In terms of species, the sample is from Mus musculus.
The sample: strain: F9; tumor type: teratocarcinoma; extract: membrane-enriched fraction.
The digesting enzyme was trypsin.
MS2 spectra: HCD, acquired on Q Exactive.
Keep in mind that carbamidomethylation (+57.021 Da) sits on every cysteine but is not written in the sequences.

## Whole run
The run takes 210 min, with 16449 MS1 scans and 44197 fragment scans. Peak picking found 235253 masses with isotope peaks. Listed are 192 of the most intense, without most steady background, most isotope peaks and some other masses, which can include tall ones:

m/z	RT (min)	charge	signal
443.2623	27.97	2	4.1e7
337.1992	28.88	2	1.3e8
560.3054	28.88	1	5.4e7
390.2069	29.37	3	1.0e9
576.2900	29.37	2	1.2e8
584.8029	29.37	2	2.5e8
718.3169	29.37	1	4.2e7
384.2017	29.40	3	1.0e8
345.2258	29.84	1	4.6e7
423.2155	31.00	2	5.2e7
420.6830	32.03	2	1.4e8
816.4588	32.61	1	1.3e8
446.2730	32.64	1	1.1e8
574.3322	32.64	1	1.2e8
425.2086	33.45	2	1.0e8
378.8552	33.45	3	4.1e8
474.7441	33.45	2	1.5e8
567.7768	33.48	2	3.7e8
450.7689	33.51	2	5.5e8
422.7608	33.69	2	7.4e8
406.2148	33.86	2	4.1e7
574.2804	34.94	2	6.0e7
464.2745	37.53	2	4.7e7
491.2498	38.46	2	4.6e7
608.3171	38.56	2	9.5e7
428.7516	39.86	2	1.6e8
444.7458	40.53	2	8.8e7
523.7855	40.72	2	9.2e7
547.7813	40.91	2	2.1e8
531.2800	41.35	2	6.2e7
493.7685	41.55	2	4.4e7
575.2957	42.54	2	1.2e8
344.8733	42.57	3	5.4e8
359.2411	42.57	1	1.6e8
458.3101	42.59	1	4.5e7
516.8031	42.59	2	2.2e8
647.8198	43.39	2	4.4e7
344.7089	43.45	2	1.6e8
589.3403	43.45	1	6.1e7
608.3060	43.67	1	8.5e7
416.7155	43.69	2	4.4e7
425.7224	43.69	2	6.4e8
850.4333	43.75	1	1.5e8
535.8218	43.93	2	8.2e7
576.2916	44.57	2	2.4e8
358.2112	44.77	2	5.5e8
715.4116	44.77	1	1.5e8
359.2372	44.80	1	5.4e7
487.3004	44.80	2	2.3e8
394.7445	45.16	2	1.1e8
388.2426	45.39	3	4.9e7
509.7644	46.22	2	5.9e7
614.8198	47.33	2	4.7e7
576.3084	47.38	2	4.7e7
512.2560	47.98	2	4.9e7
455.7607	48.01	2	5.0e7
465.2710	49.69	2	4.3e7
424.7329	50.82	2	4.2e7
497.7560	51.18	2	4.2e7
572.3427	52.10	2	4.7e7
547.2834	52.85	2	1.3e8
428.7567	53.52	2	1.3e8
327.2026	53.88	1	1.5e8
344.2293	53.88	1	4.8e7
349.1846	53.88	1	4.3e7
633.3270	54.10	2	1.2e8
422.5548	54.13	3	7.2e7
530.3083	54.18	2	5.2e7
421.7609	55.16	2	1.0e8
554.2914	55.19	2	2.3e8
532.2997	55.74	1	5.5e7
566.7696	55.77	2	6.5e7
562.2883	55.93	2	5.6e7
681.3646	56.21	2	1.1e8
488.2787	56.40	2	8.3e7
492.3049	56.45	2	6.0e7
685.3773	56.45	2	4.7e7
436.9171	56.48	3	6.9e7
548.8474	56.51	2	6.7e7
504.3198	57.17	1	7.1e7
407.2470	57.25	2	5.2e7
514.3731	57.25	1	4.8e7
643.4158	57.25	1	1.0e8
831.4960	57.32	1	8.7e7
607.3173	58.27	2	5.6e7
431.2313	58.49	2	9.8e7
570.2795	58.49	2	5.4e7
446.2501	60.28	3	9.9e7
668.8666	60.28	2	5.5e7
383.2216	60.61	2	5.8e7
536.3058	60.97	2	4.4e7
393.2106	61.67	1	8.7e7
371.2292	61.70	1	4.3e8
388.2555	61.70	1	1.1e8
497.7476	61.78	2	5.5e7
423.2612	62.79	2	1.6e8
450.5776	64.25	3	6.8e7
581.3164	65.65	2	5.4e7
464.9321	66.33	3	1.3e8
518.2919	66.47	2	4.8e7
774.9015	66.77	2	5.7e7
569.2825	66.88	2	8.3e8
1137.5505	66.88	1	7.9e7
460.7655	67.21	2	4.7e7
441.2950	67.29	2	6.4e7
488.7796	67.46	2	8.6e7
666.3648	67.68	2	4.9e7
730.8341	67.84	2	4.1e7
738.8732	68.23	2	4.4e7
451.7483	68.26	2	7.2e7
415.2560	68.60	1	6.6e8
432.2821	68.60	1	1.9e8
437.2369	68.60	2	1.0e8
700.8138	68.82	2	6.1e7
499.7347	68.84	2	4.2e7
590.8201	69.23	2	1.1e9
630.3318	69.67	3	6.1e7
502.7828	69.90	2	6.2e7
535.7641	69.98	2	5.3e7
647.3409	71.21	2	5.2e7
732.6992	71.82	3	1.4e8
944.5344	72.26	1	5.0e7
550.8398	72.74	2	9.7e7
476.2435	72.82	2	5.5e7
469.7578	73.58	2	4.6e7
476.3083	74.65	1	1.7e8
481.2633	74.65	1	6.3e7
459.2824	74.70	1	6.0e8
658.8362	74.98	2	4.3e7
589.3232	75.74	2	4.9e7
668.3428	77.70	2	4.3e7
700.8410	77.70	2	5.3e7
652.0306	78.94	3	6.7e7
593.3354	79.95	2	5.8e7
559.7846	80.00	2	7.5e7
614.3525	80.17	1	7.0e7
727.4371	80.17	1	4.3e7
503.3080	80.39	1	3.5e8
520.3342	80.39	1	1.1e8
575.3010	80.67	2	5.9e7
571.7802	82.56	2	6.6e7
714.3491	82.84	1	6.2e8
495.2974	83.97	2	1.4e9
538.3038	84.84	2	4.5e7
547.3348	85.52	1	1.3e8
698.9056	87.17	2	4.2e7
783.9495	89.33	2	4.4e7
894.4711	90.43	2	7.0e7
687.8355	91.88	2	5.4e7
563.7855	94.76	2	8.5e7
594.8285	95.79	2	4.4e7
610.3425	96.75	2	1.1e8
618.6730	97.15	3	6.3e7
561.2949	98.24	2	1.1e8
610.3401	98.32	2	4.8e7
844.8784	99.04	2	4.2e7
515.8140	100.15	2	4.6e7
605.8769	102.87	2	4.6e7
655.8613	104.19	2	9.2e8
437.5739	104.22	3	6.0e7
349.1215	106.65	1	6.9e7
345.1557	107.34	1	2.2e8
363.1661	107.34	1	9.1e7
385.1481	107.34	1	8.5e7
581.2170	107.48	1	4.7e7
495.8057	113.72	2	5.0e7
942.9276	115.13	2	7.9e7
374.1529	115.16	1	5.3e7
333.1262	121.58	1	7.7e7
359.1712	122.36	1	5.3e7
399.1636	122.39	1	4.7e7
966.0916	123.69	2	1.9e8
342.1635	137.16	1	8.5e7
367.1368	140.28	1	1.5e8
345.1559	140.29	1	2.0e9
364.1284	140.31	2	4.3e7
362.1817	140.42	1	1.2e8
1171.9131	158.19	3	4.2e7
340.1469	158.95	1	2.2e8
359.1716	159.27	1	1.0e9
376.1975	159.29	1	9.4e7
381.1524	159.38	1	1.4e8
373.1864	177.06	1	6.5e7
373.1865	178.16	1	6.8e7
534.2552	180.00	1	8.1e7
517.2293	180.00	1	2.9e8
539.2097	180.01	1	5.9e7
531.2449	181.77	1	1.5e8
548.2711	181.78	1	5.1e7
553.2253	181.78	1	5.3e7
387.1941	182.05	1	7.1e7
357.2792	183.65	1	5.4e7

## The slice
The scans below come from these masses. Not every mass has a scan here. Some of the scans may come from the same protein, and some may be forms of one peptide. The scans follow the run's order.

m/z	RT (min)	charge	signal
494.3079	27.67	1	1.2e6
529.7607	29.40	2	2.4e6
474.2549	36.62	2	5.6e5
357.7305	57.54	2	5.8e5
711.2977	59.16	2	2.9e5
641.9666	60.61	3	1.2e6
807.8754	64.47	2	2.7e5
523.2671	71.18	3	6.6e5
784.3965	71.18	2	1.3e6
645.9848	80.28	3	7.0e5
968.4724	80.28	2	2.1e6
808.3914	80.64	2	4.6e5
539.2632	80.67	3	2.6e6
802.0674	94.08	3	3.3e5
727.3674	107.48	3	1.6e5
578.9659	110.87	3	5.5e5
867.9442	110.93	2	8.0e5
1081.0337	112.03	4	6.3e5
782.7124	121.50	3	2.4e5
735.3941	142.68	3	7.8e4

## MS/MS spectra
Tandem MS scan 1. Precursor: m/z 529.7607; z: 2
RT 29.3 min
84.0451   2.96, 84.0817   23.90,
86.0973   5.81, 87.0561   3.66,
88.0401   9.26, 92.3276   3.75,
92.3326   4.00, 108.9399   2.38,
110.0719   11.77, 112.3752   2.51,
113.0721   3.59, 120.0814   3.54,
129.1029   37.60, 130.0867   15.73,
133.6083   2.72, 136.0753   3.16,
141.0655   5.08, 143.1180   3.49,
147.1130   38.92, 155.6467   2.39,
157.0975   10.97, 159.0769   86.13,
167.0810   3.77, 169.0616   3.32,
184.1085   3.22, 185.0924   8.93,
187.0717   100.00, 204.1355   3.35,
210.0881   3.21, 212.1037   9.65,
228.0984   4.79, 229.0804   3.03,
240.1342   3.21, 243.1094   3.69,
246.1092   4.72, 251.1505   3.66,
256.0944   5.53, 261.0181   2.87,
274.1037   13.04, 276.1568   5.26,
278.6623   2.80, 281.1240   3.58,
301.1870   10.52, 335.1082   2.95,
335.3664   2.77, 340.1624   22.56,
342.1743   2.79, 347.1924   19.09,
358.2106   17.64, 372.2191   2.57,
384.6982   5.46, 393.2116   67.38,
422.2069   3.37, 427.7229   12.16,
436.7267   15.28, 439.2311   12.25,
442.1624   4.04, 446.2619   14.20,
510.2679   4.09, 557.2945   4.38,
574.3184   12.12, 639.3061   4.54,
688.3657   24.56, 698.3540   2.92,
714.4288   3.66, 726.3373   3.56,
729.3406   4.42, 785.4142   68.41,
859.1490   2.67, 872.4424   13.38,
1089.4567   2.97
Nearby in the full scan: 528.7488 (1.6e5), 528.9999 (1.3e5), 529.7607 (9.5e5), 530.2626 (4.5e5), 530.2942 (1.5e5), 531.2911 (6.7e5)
Annotation: y1+ +K 147.1130; y2+ +E 276.1568; y3+ +A 347.1924; y4+ +V 446.2619; y5+ +Q 574.3184; y6+ +N 688.3657; y7+ +P 785.4142; y7++ 393.2116; y8+ +S 872.4424; y8++ 436.7267; b2+ +DA 187.0717; b3+ +S 274.1037; y1-H2O+ 129.1029; y1-NH3+ 130.0867; y5-NH3+ 557.2945; y5-H2O++ 278.6623; y7-NH3++ 384.6982; y8-H2O++ 427.7229; b2-H2O+ 169.0616; b3-H2O+ 256.0944; a1+ 88.0401; a2+ 159.0769; a3+ 246.1092; int. SP-CO 157.0975; int. SP-H2O 167.0810; int. PN-CO 184.1085; int. SP 185.0924; int. PN 212.1037; int. NQ 243.1094; int. PNQ 340.1624; int. PNQV 439.2311; int. PNQVA 510.2679; int. PNQVAE 639.3061; imm(E-H2O) 84.0451; imm(K-NH3) 84.0817; imm(N) 87.0561
Sequences that fit:
- DASPNQVAEK | 0.99
Source protein: ER membrane protein complex subunit 8 (Emc8, O70378)

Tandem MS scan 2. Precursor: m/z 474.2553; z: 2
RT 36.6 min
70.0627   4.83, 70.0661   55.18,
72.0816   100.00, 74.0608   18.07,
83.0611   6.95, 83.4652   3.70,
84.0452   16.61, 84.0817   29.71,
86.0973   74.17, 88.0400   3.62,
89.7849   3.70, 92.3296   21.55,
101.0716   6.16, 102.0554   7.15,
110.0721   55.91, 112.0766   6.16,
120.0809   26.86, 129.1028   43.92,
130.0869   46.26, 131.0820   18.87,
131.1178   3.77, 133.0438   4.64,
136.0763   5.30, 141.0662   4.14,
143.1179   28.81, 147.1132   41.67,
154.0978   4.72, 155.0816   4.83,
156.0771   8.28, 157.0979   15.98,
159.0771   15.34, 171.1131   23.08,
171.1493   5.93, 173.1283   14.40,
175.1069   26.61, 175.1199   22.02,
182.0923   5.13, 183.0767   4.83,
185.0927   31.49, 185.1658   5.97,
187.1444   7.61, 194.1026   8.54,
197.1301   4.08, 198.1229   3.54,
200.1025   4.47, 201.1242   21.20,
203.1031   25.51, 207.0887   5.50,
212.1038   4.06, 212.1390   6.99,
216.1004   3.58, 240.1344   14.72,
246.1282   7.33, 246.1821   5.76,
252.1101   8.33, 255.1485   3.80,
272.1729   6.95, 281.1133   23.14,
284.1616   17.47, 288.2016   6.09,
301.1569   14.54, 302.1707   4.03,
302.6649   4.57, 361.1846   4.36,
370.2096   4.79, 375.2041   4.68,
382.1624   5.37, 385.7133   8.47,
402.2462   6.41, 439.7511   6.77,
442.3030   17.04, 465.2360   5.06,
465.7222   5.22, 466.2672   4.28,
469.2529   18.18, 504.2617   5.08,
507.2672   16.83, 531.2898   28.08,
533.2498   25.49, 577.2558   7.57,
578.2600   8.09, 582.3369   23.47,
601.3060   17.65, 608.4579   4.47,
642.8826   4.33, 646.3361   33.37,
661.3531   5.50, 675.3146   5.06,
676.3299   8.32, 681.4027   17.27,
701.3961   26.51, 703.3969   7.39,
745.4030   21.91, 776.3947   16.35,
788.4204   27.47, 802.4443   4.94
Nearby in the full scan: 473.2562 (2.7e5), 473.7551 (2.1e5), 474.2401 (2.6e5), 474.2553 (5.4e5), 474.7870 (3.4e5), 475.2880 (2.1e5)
Annotation: y1+ +R 175.1199; y2+ +P 272.1729; y4+ +NM[Oxidation] 533.2498; y5+ +I 646.3361; y6+ +V 745.4030; b2+ +TT 203.1031; b3+ +V 302.1707; b6+ +INM[Oxidation] 676.3299; y2-NH3+ 255.1485; y4-CH4SO+ 469.2529; y5-CH4SO+ 582.3369; y6-CH4SO+ 681.4027; b2-H2O+ 185.0927; b3-H2O+ 284.1616; a1+ 74.0608; a2+ 175.1069; imm(P) 70.0661; imm(V) 72.0816; imm(L/I) 86.0973
Sequences that fit:
- TTVINM[Oxidation]PR | 0.99
Source protein: Interferon-induced transmembrane protein 2 (Ifitm2, Q99J93) (or a close relative)

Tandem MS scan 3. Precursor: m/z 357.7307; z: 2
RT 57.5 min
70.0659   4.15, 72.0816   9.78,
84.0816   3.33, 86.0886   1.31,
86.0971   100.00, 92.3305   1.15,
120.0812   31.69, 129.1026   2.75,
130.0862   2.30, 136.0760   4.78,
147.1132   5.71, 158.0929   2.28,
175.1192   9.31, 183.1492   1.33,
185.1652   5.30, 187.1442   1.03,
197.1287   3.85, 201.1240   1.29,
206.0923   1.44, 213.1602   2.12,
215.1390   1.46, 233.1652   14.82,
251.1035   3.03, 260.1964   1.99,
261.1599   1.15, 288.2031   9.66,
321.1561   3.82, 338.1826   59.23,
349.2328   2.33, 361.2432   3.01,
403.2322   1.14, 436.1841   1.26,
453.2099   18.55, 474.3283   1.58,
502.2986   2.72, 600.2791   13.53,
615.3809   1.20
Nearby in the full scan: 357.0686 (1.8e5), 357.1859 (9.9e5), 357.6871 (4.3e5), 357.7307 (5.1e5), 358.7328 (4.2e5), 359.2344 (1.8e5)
Annotation: y1+ +K 147.1132; y2+ +N 261.1599; y4+ +AA 403.2322; y5+ +V 502.2986; y6+ +L 615.3809; b2+ +VL 213.1602; y1-H2O+ 129.1026; y1-NH3+ 130.0862; a2+ 185.1652; imm(V) 72.0816; imm(K-NH3) 84.0816; imm(L/I) 86.0971
Sequences that fit:
- VLVAANK | 0.98
Source protein: Integrin alpha-1 (Itga1, Q3V3R4) (or a close relative)

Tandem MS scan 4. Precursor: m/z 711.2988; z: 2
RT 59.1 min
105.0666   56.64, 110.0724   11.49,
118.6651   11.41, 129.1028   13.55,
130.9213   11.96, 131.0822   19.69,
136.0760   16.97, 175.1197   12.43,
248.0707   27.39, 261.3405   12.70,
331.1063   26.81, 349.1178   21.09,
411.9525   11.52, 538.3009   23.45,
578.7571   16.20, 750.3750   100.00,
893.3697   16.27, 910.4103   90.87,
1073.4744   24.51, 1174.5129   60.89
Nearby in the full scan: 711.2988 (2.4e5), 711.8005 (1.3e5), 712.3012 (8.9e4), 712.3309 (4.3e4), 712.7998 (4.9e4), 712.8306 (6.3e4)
Annotation: y1+ +R 175.1197; y4+ +YTV 538.3009; y6+ +PD 750.3750; y7+ +C 910.4103; y8+ +Y 1073.4744; y9+ +T 1174.5129; b2+ +SC 248.0707; b3+ +T 349.1178; y9-H2O++ 578.7571; b3-H2O+ 331.1063; imm(Y) 136.0760
Sequences that fit:
- SCTYCPDYTVR | 0.99
Source protein: Metal transporter CNNM3 (Cnnm3, Q32NY4)

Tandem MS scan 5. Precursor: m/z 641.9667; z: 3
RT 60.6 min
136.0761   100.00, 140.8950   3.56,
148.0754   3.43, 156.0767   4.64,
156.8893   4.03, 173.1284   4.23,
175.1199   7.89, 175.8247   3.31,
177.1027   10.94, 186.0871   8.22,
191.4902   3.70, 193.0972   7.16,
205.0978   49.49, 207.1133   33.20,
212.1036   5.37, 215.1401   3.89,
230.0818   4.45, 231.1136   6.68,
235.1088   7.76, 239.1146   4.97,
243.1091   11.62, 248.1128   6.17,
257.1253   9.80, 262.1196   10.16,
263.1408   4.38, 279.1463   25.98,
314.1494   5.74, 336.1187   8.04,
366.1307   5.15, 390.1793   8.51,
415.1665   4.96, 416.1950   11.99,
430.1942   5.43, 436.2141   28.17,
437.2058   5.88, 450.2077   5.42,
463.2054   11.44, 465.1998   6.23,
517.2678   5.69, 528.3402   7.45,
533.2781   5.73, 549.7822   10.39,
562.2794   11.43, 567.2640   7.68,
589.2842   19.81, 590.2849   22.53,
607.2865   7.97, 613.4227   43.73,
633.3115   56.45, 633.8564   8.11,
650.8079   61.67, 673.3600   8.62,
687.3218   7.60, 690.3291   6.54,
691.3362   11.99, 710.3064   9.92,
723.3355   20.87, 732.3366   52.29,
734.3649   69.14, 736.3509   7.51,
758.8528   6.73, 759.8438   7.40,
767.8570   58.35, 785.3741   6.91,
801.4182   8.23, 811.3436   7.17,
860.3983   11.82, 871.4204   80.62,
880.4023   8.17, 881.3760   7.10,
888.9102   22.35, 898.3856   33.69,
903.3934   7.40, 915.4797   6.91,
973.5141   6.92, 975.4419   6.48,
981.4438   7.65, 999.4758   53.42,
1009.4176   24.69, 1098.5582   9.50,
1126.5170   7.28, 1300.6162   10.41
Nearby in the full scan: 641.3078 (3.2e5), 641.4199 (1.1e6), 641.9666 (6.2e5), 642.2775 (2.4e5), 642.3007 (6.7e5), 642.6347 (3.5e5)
Annotation: y1+ +R 175.1199; y3+ +QC 463.2054; y4+ +V 562.2794; y5+ +A 633.3115; y6+ +T 734.3649; y7+ +H 871.4204; y7++ 436.2141; y8+ +Q 999.4758; y9+ +V 1098.5582; y9++ 549.7822; y10++ +D 607.2865; y11+ +S 1300.6162; y11++ 650.8079; y12++ +Y 732.3366; y13++ +A 767.8570; y15++ +GQ 860.3983; y16++ +G 888.9102; b2+ +FG 205.0978; b3+ +G 262.1196; b4+ +Q 390.1793; y12-H2O++ 723.3355; y13-H2O++ 758.8528; y16-NH3++ 880.4023; a2+ 177.1027; int. GQ 186.0871; int. AY-CO 207.1133; int. AY 235.1088; int. HT 239.1146; int. GGQ 243.1091; int. GQA 257.1253; int. GGQA 314.1494; int. YSD 366.1307; int. SDVQ 430.1942; int. YSDV 465.1998; imm(Y) 136.0761
Sequences that fit:
- FGGQAYSDVQHTAVQCR | 0.99
Source protein: TM2 domain-containing protein 2 (Tm2d2, Q8R0I4)

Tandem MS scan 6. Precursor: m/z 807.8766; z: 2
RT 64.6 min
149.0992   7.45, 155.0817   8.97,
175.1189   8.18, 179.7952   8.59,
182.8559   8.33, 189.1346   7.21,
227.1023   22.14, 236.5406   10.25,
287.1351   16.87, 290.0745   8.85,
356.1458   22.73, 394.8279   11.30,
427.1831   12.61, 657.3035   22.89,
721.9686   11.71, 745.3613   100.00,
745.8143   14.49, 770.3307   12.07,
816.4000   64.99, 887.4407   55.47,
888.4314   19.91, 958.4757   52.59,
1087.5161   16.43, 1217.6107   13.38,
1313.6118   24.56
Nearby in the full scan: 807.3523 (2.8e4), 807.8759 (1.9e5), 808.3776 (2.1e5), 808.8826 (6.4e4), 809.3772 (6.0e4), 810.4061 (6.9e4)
Annotation: y1+ +R 175.1189; y6+ 745.3613; y7+ +A 816.4000; y8+ +A 887.4407; y9+ +A 958.4757; y10+ +E 1087.5161; y12+ +PE 1313.6118; y12++ 657.3035; b2-H2O+ 155.0817; int. EP 227.1023; int. EPE 356.1458; int. PEEA 427.1831
Sequences that fit:
- ATEPEEAAAPTGEWR | 0.99
Source protein: Metal transporter CNNM3 (Cnnm3, Q32NY4)

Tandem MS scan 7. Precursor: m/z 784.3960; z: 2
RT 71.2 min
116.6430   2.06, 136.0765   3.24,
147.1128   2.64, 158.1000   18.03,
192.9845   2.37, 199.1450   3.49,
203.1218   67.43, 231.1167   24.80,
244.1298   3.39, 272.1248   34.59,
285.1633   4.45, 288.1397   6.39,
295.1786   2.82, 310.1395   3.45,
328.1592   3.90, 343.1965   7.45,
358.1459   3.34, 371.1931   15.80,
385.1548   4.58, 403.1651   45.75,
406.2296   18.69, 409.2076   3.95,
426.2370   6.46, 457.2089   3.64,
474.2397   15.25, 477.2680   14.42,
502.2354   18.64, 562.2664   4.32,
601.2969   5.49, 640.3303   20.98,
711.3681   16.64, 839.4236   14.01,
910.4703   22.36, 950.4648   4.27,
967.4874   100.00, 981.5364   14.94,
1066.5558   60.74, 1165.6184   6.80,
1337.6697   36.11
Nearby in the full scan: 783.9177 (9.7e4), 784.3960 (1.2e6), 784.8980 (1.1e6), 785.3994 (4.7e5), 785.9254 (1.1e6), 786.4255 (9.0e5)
Annotation: y1+ +K 147.1128; y4+ +STA 406.2296; y5+ +A 477.2680; y6+ +Y 640.3303; y7+ +A 711.3681; y8+ +Q 839.4236; y9+ +A 910.4703; y10+ +G 967.4874; y11+ +V 1066.5558; y12+ +V 1165.6184; y14+ +GD 1337.6697; b2+ +MV 231.1167; b3+ +G 288.1397; b4+ +D 403.1651; b5+ +V 502.2354; b6+ +V 601.2969; y10-NH3+ 950.4648; b4-H2O+ 385.1548; a2+ 203.1218; a5+ 474.2397; int. VV 199.1450; int. VGD 272.1248; int. GAQA 328.1592; int. VGDV 371.1931; imm(Y) 136.0765
Sequences that fit:
- MVGDVVGAQAYASTAK | 0.99
Source protein: Interferon-induced transmembrane protein 2 (Ifitm2, Q99J93)

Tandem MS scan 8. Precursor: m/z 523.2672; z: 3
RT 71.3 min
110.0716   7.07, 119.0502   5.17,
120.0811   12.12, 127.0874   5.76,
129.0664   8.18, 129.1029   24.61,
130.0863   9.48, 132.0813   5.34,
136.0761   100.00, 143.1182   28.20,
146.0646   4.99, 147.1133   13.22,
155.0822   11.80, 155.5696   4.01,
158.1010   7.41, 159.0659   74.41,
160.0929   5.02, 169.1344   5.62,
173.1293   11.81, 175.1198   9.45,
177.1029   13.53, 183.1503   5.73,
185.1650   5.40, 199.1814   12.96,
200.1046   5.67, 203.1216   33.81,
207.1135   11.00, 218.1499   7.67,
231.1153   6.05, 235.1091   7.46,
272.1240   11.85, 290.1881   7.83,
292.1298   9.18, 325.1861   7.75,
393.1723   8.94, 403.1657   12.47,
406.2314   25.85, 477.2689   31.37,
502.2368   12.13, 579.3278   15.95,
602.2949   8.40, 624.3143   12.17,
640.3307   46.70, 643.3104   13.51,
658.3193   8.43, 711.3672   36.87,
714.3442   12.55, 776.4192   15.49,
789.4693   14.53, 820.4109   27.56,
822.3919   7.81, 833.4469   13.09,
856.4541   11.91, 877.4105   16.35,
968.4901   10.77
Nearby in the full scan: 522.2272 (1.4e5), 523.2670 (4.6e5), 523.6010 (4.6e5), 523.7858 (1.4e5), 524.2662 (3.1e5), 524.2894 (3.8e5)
Same neutral mass as scan 7, in a different charge state and at about the same time. Shared peaks include that scan's b2+, b4+, b5+, y1+, y4+, y5+, y6+ and y7+.
Annotation: y1+ +K 147.1133; y2+ +A 218.1499; y4+ +ST 406.2314; y5+ +A 477.2689; y6+ +Y 640.3307; y7+ +A 711.3672; b2+ +MV 231.1153; b4+ +GD 403.1657; b5+ +V 502.2368; b7+ +VG 658.3193; y1-H2O+ 129.1029; y1-NH3+ 130.0863; y8-NH3+ 822.3919; a2+ 203.1216; int. GA 129.0664; int. AQ 200.1046; int. AY-CO 207.1135; int. AY 235.1091; int. VGD 272.1240; imm(Y) 136.0761
Sequences that fit:
- MVGDVVGAQAYASTAK | 0.99
Source protein: Interferon-induced transmembrane protein 2 (Ifitm2, Q99J93)

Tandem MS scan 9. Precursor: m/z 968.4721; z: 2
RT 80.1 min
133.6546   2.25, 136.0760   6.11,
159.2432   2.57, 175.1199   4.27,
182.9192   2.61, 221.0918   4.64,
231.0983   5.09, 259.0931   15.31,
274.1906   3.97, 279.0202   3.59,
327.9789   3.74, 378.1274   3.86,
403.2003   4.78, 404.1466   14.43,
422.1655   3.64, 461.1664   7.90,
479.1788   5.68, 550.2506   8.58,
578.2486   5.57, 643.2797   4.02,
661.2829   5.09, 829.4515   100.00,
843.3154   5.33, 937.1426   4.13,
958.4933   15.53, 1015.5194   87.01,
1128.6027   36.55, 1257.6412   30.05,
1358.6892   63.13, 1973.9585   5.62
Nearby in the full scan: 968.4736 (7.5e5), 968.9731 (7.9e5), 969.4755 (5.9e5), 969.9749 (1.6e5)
Annotation: y1+ +R 175.1199; y2+ +V 274.1906; y8+ 829.4515; y9+ +E 958.4933; y10+ +G 1015.5194; y11+ +L 1128.6027; y12+ +E 1257.6412; y13+ +T 1358.6892; b2+ +EE 259.0931; b4+ +YG 479.1788; b5+ +V 578.2486; b3-H2O+ 404.1466; b4-H2O+ 461.1664; b6-H2O+ 661.2829; a2+ 231.0983; a5+ 550.2506; int. YG 221.0918; imm(Y) 136.0760
Sequences that fit:
- EEYGVTELGEPSNSAVVR | 0.99
Source protein: Interferon-induced transmembrane protein 2 (Ifitm2, Q99J93)

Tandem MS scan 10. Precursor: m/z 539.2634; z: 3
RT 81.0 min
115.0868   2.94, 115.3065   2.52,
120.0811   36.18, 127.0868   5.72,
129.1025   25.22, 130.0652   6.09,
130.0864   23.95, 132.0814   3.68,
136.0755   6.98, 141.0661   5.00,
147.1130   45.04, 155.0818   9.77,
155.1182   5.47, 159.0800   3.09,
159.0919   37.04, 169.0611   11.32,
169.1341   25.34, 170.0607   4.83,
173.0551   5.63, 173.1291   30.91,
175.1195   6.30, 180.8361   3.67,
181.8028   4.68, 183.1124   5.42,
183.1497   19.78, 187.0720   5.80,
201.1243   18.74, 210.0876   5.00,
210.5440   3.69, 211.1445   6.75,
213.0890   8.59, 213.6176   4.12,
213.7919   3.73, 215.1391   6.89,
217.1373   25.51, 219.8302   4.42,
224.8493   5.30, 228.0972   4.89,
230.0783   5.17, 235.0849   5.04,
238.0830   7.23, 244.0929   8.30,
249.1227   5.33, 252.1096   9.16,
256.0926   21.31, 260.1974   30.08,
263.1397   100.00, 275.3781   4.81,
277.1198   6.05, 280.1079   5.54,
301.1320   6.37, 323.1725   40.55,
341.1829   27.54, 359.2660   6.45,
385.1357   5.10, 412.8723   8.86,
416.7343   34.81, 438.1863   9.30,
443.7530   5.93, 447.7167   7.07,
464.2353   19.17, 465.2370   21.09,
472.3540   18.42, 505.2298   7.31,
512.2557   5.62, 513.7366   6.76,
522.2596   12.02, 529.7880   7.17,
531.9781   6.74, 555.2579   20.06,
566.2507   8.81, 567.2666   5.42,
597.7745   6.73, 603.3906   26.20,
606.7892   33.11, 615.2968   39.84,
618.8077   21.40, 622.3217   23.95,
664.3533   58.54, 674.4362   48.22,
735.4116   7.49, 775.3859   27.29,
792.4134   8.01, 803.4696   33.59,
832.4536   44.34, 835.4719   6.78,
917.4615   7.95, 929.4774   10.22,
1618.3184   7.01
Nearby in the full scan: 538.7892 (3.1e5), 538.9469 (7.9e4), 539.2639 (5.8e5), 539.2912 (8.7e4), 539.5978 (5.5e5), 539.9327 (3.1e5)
Annotation: y1+ +K 147.1130; y2+ +L 260.1974; y5+ +PCF 664.3533; y6+ +Q 792.4134; y7+ +H 929.4774; y7++ 465.2370; y8++ +N 522.2596; y9++ +W 615.2968; b2+ +EG 187.0720; y1-H2O+ 129.1025; y1-NH3+ 130.0864; y6-NH3+ 775.3859; y9-NH3++ 606.7892; b2-H2O+ 169.0611; b3-H2O+ 256.0926; b5-H2O+ 555.2579; int. WNH 438.1863; int. WNHQ 566.2507; imm(F) 120.0811; imm(W) 159.0919
Sequences that fit:
- EGSIWNHQPCFLK | 0.99
Source protein: Vesicular integral-membrane protein VIP36 (Lman2, Q9DBH5)

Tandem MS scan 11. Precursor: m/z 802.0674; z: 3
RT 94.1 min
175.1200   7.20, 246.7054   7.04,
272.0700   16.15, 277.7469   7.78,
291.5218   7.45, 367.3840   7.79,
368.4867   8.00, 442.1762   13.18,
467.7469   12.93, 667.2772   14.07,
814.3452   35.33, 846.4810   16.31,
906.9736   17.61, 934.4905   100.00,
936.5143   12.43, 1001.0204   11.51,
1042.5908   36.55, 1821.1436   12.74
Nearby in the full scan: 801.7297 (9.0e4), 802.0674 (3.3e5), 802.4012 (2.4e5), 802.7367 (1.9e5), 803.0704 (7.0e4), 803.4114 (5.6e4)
Annotation: y8+ 934.4905; y8++ 467.7469; b6+ 667.2772; b7+ +F 814.3452
Sequences that fit:
- [Acetyl]-SHNSQAFLSTNAGLPPSYETIK | 0.60
Source protein: Interferon-induced transmembrane protein 2 (Ifitm2, Q99J93), if the peptide is right

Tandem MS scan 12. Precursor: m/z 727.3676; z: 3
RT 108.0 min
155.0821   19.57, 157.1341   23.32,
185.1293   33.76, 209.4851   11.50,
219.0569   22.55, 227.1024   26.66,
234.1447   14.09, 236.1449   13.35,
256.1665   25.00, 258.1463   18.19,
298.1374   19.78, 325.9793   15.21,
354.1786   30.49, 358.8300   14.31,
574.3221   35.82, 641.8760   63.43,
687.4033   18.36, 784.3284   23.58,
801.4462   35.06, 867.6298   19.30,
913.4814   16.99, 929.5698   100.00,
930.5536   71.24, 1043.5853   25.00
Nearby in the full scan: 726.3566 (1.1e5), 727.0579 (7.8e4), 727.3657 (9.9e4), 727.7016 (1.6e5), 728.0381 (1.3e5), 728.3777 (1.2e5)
Annotation: y5+ 574.3221; y6+ +L 687.4033; y7+ +N 801.4462; y9+ +IE 1043.5853; b2+ +AL 185.1293; b3+ +A 256.1665; y2-NH3+ 258.1463; a2+ 157.1341
Sequences that fit:
- ALALANSDSMYIENLEAVQK | 0.90
Source protein: Steroid hormone receptor ERR2 (Esrrb, Q61539)

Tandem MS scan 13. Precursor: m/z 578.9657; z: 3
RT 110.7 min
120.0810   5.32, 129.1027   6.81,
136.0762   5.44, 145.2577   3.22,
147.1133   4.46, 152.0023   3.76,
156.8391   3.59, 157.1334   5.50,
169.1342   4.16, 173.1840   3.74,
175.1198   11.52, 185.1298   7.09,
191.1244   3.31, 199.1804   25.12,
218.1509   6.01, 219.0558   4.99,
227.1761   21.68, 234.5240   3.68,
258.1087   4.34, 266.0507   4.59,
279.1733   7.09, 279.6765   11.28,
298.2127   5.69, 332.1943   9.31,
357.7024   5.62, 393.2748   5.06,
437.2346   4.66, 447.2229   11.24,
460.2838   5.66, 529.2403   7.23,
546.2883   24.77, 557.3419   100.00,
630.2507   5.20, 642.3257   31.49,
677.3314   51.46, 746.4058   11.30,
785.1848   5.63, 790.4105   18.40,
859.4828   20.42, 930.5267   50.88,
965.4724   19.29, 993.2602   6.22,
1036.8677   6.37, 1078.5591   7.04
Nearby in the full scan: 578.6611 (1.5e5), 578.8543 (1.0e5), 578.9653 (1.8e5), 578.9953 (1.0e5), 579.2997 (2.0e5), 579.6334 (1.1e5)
Annotation: y1+ +K 147.1133; y2+ +A 218.1509; y3+ +N 332.1943; y4+ +D 447.2229; y5+ +V 546.2883; y6+ +M 677.3314; y7+ +I 790.4105; b2+ +IA 185.1298; y1-H2O+ 129.1027; a2+ 157.1334; int. AEG 258.1087; int. ALI 298.2127; imm(F) 120.0810
Sequences that fit:
- IAEGFGDAALIMVDNAK | 0.99
Source protein: ER membrane protein complex subunit 8 (Emc8, O70378)
Probably co-isolated: DYLHLPPEIVPATLR, charge 3, m/z 578.66; its peaks: y1+ 175.1198; b4+ 529.2403; y5+ 557.3419; b5+ 642.3257; b8+ 965.4724; b9+ 1078.5591

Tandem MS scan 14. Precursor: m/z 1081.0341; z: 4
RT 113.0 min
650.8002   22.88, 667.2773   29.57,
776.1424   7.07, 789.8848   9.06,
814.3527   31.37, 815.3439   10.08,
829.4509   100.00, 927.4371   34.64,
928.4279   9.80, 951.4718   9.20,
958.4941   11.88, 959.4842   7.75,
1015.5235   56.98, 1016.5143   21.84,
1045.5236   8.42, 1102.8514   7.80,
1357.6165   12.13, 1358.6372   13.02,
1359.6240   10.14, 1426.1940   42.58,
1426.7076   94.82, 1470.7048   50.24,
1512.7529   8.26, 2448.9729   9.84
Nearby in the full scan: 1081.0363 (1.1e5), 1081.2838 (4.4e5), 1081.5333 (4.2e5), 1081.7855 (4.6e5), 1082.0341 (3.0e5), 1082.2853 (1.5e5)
Against scan 9, this peptide measures about 2385.18 Da heavier. Recurring here: that scan's y8+, y9+ and y10+.
Annotation: y8+ 829.4509; y9+ +E 958.4941; y10+ +G 1015.5235; y26++ 1426.1940; b6+ 667.2773; b7+ +F 814.3527; b8+ +L 927.4371; b12++ 650.8002; b13+ +G 1357.6165; b14+ +L 1470.7048; b30+++ 1102.8514; y26++ isotope 1426.7076
Sequences that fit:
- [Acetyl]-SHNSQAFLSTNAGLPPSYETIKEEYGVTELGEPSNSAVVR | 0.60
Source protein: Interferon-induced transmembrane protein 2 (Ifitm2, Q99J93), if the peptide is right

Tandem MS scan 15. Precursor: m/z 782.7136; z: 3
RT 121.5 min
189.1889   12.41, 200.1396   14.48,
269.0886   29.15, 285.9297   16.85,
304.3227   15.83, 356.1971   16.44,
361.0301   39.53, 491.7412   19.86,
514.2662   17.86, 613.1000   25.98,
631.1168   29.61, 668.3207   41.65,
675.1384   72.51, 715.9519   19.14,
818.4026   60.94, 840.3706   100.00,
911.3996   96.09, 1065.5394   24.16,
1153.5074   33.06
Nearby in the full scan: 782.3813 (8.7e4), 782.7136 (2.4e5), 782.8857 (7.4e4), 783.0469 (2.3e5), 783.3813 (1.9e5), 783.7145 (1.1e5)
Annotation: y5+ 668.3207; y7+ +GD 840.3706; y8+ +A 911.3996; y10+ +NQ 1153.5074; b7+ 818.4026
Sequences that fit:
- QQLDYGIYVINQAGDTMFNR | 0.90
Source protein: Beta-1,4-galactosyltransferase 1 (B4galt1, P15535)

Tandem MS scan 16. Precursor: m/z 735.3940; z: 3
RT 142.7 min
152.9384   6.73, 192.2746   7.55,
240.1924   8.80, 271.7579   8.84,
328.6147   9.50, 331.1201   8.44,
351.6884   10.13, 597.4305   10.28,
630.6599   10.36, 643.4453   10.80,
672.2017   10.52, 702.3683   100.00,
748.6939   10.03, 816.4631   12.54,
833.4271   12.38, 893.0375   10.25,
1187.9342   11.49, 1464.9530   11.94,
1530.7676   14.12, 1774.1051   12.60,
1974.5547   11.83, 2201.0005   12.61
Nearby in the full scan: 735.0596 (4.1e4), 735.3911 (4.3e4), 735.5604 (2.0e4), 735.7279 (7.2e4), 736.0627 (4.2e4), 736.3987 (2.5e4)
Annotation: y6+ 702.3683; y6++ 351.6884; b8+ 833.4271
Sequences that fit:
- MPSLFISGLSDQLIPPVMMK | 0.60
Source protein: Protein ABHD13 (Abhd13, Q80UX8), if the peptide is right

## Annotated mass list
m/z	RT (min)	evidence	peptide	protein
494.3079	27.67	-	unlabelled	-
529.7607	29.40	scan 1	DASPNQVAEK	Emc8
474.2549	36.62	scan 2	TTVINM[Oxidation]PR	Ifitm2 (or a close relative)
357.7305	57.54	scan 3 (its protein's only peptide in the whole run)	VLVAANK	Itga1 (or a close relative) (rests on one peptide)
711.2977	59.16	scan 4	SCTYCPDYTVR	Cnnm3
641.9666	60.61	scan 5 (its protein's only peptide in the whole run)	FGGQAYSDVQHTAVQCR	Tm2d2 (rests on one peptide)
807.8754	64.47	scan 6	ATEPEEAAAPTGEWR	Cnnm3
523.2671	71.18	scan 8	MVGDVVGAQAYASTAK	Ifitm2
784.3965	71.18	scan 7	MVGDVVGAQAYASTAK	Ifitm2
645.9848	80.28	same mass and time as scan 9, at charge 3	EEYGVTELGEPSNSAVVR	Ifitm2
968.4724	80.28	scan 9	EEYGVTELGEPSNSAVVR	Ifitm2
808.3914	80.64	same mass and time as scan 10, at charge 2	EGSIWNHQPCFLK	Lman2
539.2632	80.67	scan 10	EGSIWNHQPCFLK	Lman2
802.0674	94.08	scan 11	[Acetyl]-SHNSQAFLSTNAGLPPSYETIK (uncertain)	Ifitm2, if the peptide is right
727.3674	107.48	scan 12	ALALANSDSMYIENLEAVQK	Esrrb
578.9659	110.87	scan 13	IAEGFGDAALIMVDNAK	Emc8
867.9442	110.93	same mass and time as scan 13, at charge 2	IAEGFGDAALIMVDNAK	Emc8
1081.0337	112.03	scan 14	[Acetyl]-SHNSQAFLSTNAGLPPSYETIKEEYGVTELGEPSNSAVVR (uncertain)	Ifitm2, if the peptide is right
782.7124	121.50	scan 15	QQLDYGIYVINQAGDTMFNR	B4galt1
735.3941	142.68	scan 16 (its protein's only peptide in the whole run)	MPSLFISGLSDQLIPPVMMK (uncertain)	Abhd13, if the peptide is right (rests on one peptide)

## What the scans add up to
- Scans 1 and 13: 2 peptides of ER membrane protein complex subunit 8 (Emc8, O70378). These scans cover residues 98-107 and 112-128 of its 207 residues.
- Scans 2, 7, 8 and 9: 3 peptides of Interferon-induced transmembrane protein 2 (Ifitm2, Q99J93). These scans cover residues 24-49 and 88-103 of its 144 residues. 1 of the peptides could also come from a close relative. Scans 11 and 14 may belong here too.
- Scans 4 and 6: 2 peptides of Metal transporter CNNM3 (Cnnm3, Q32NY4). These scans cover residues 92-106 and 627-637 of its 713 residues.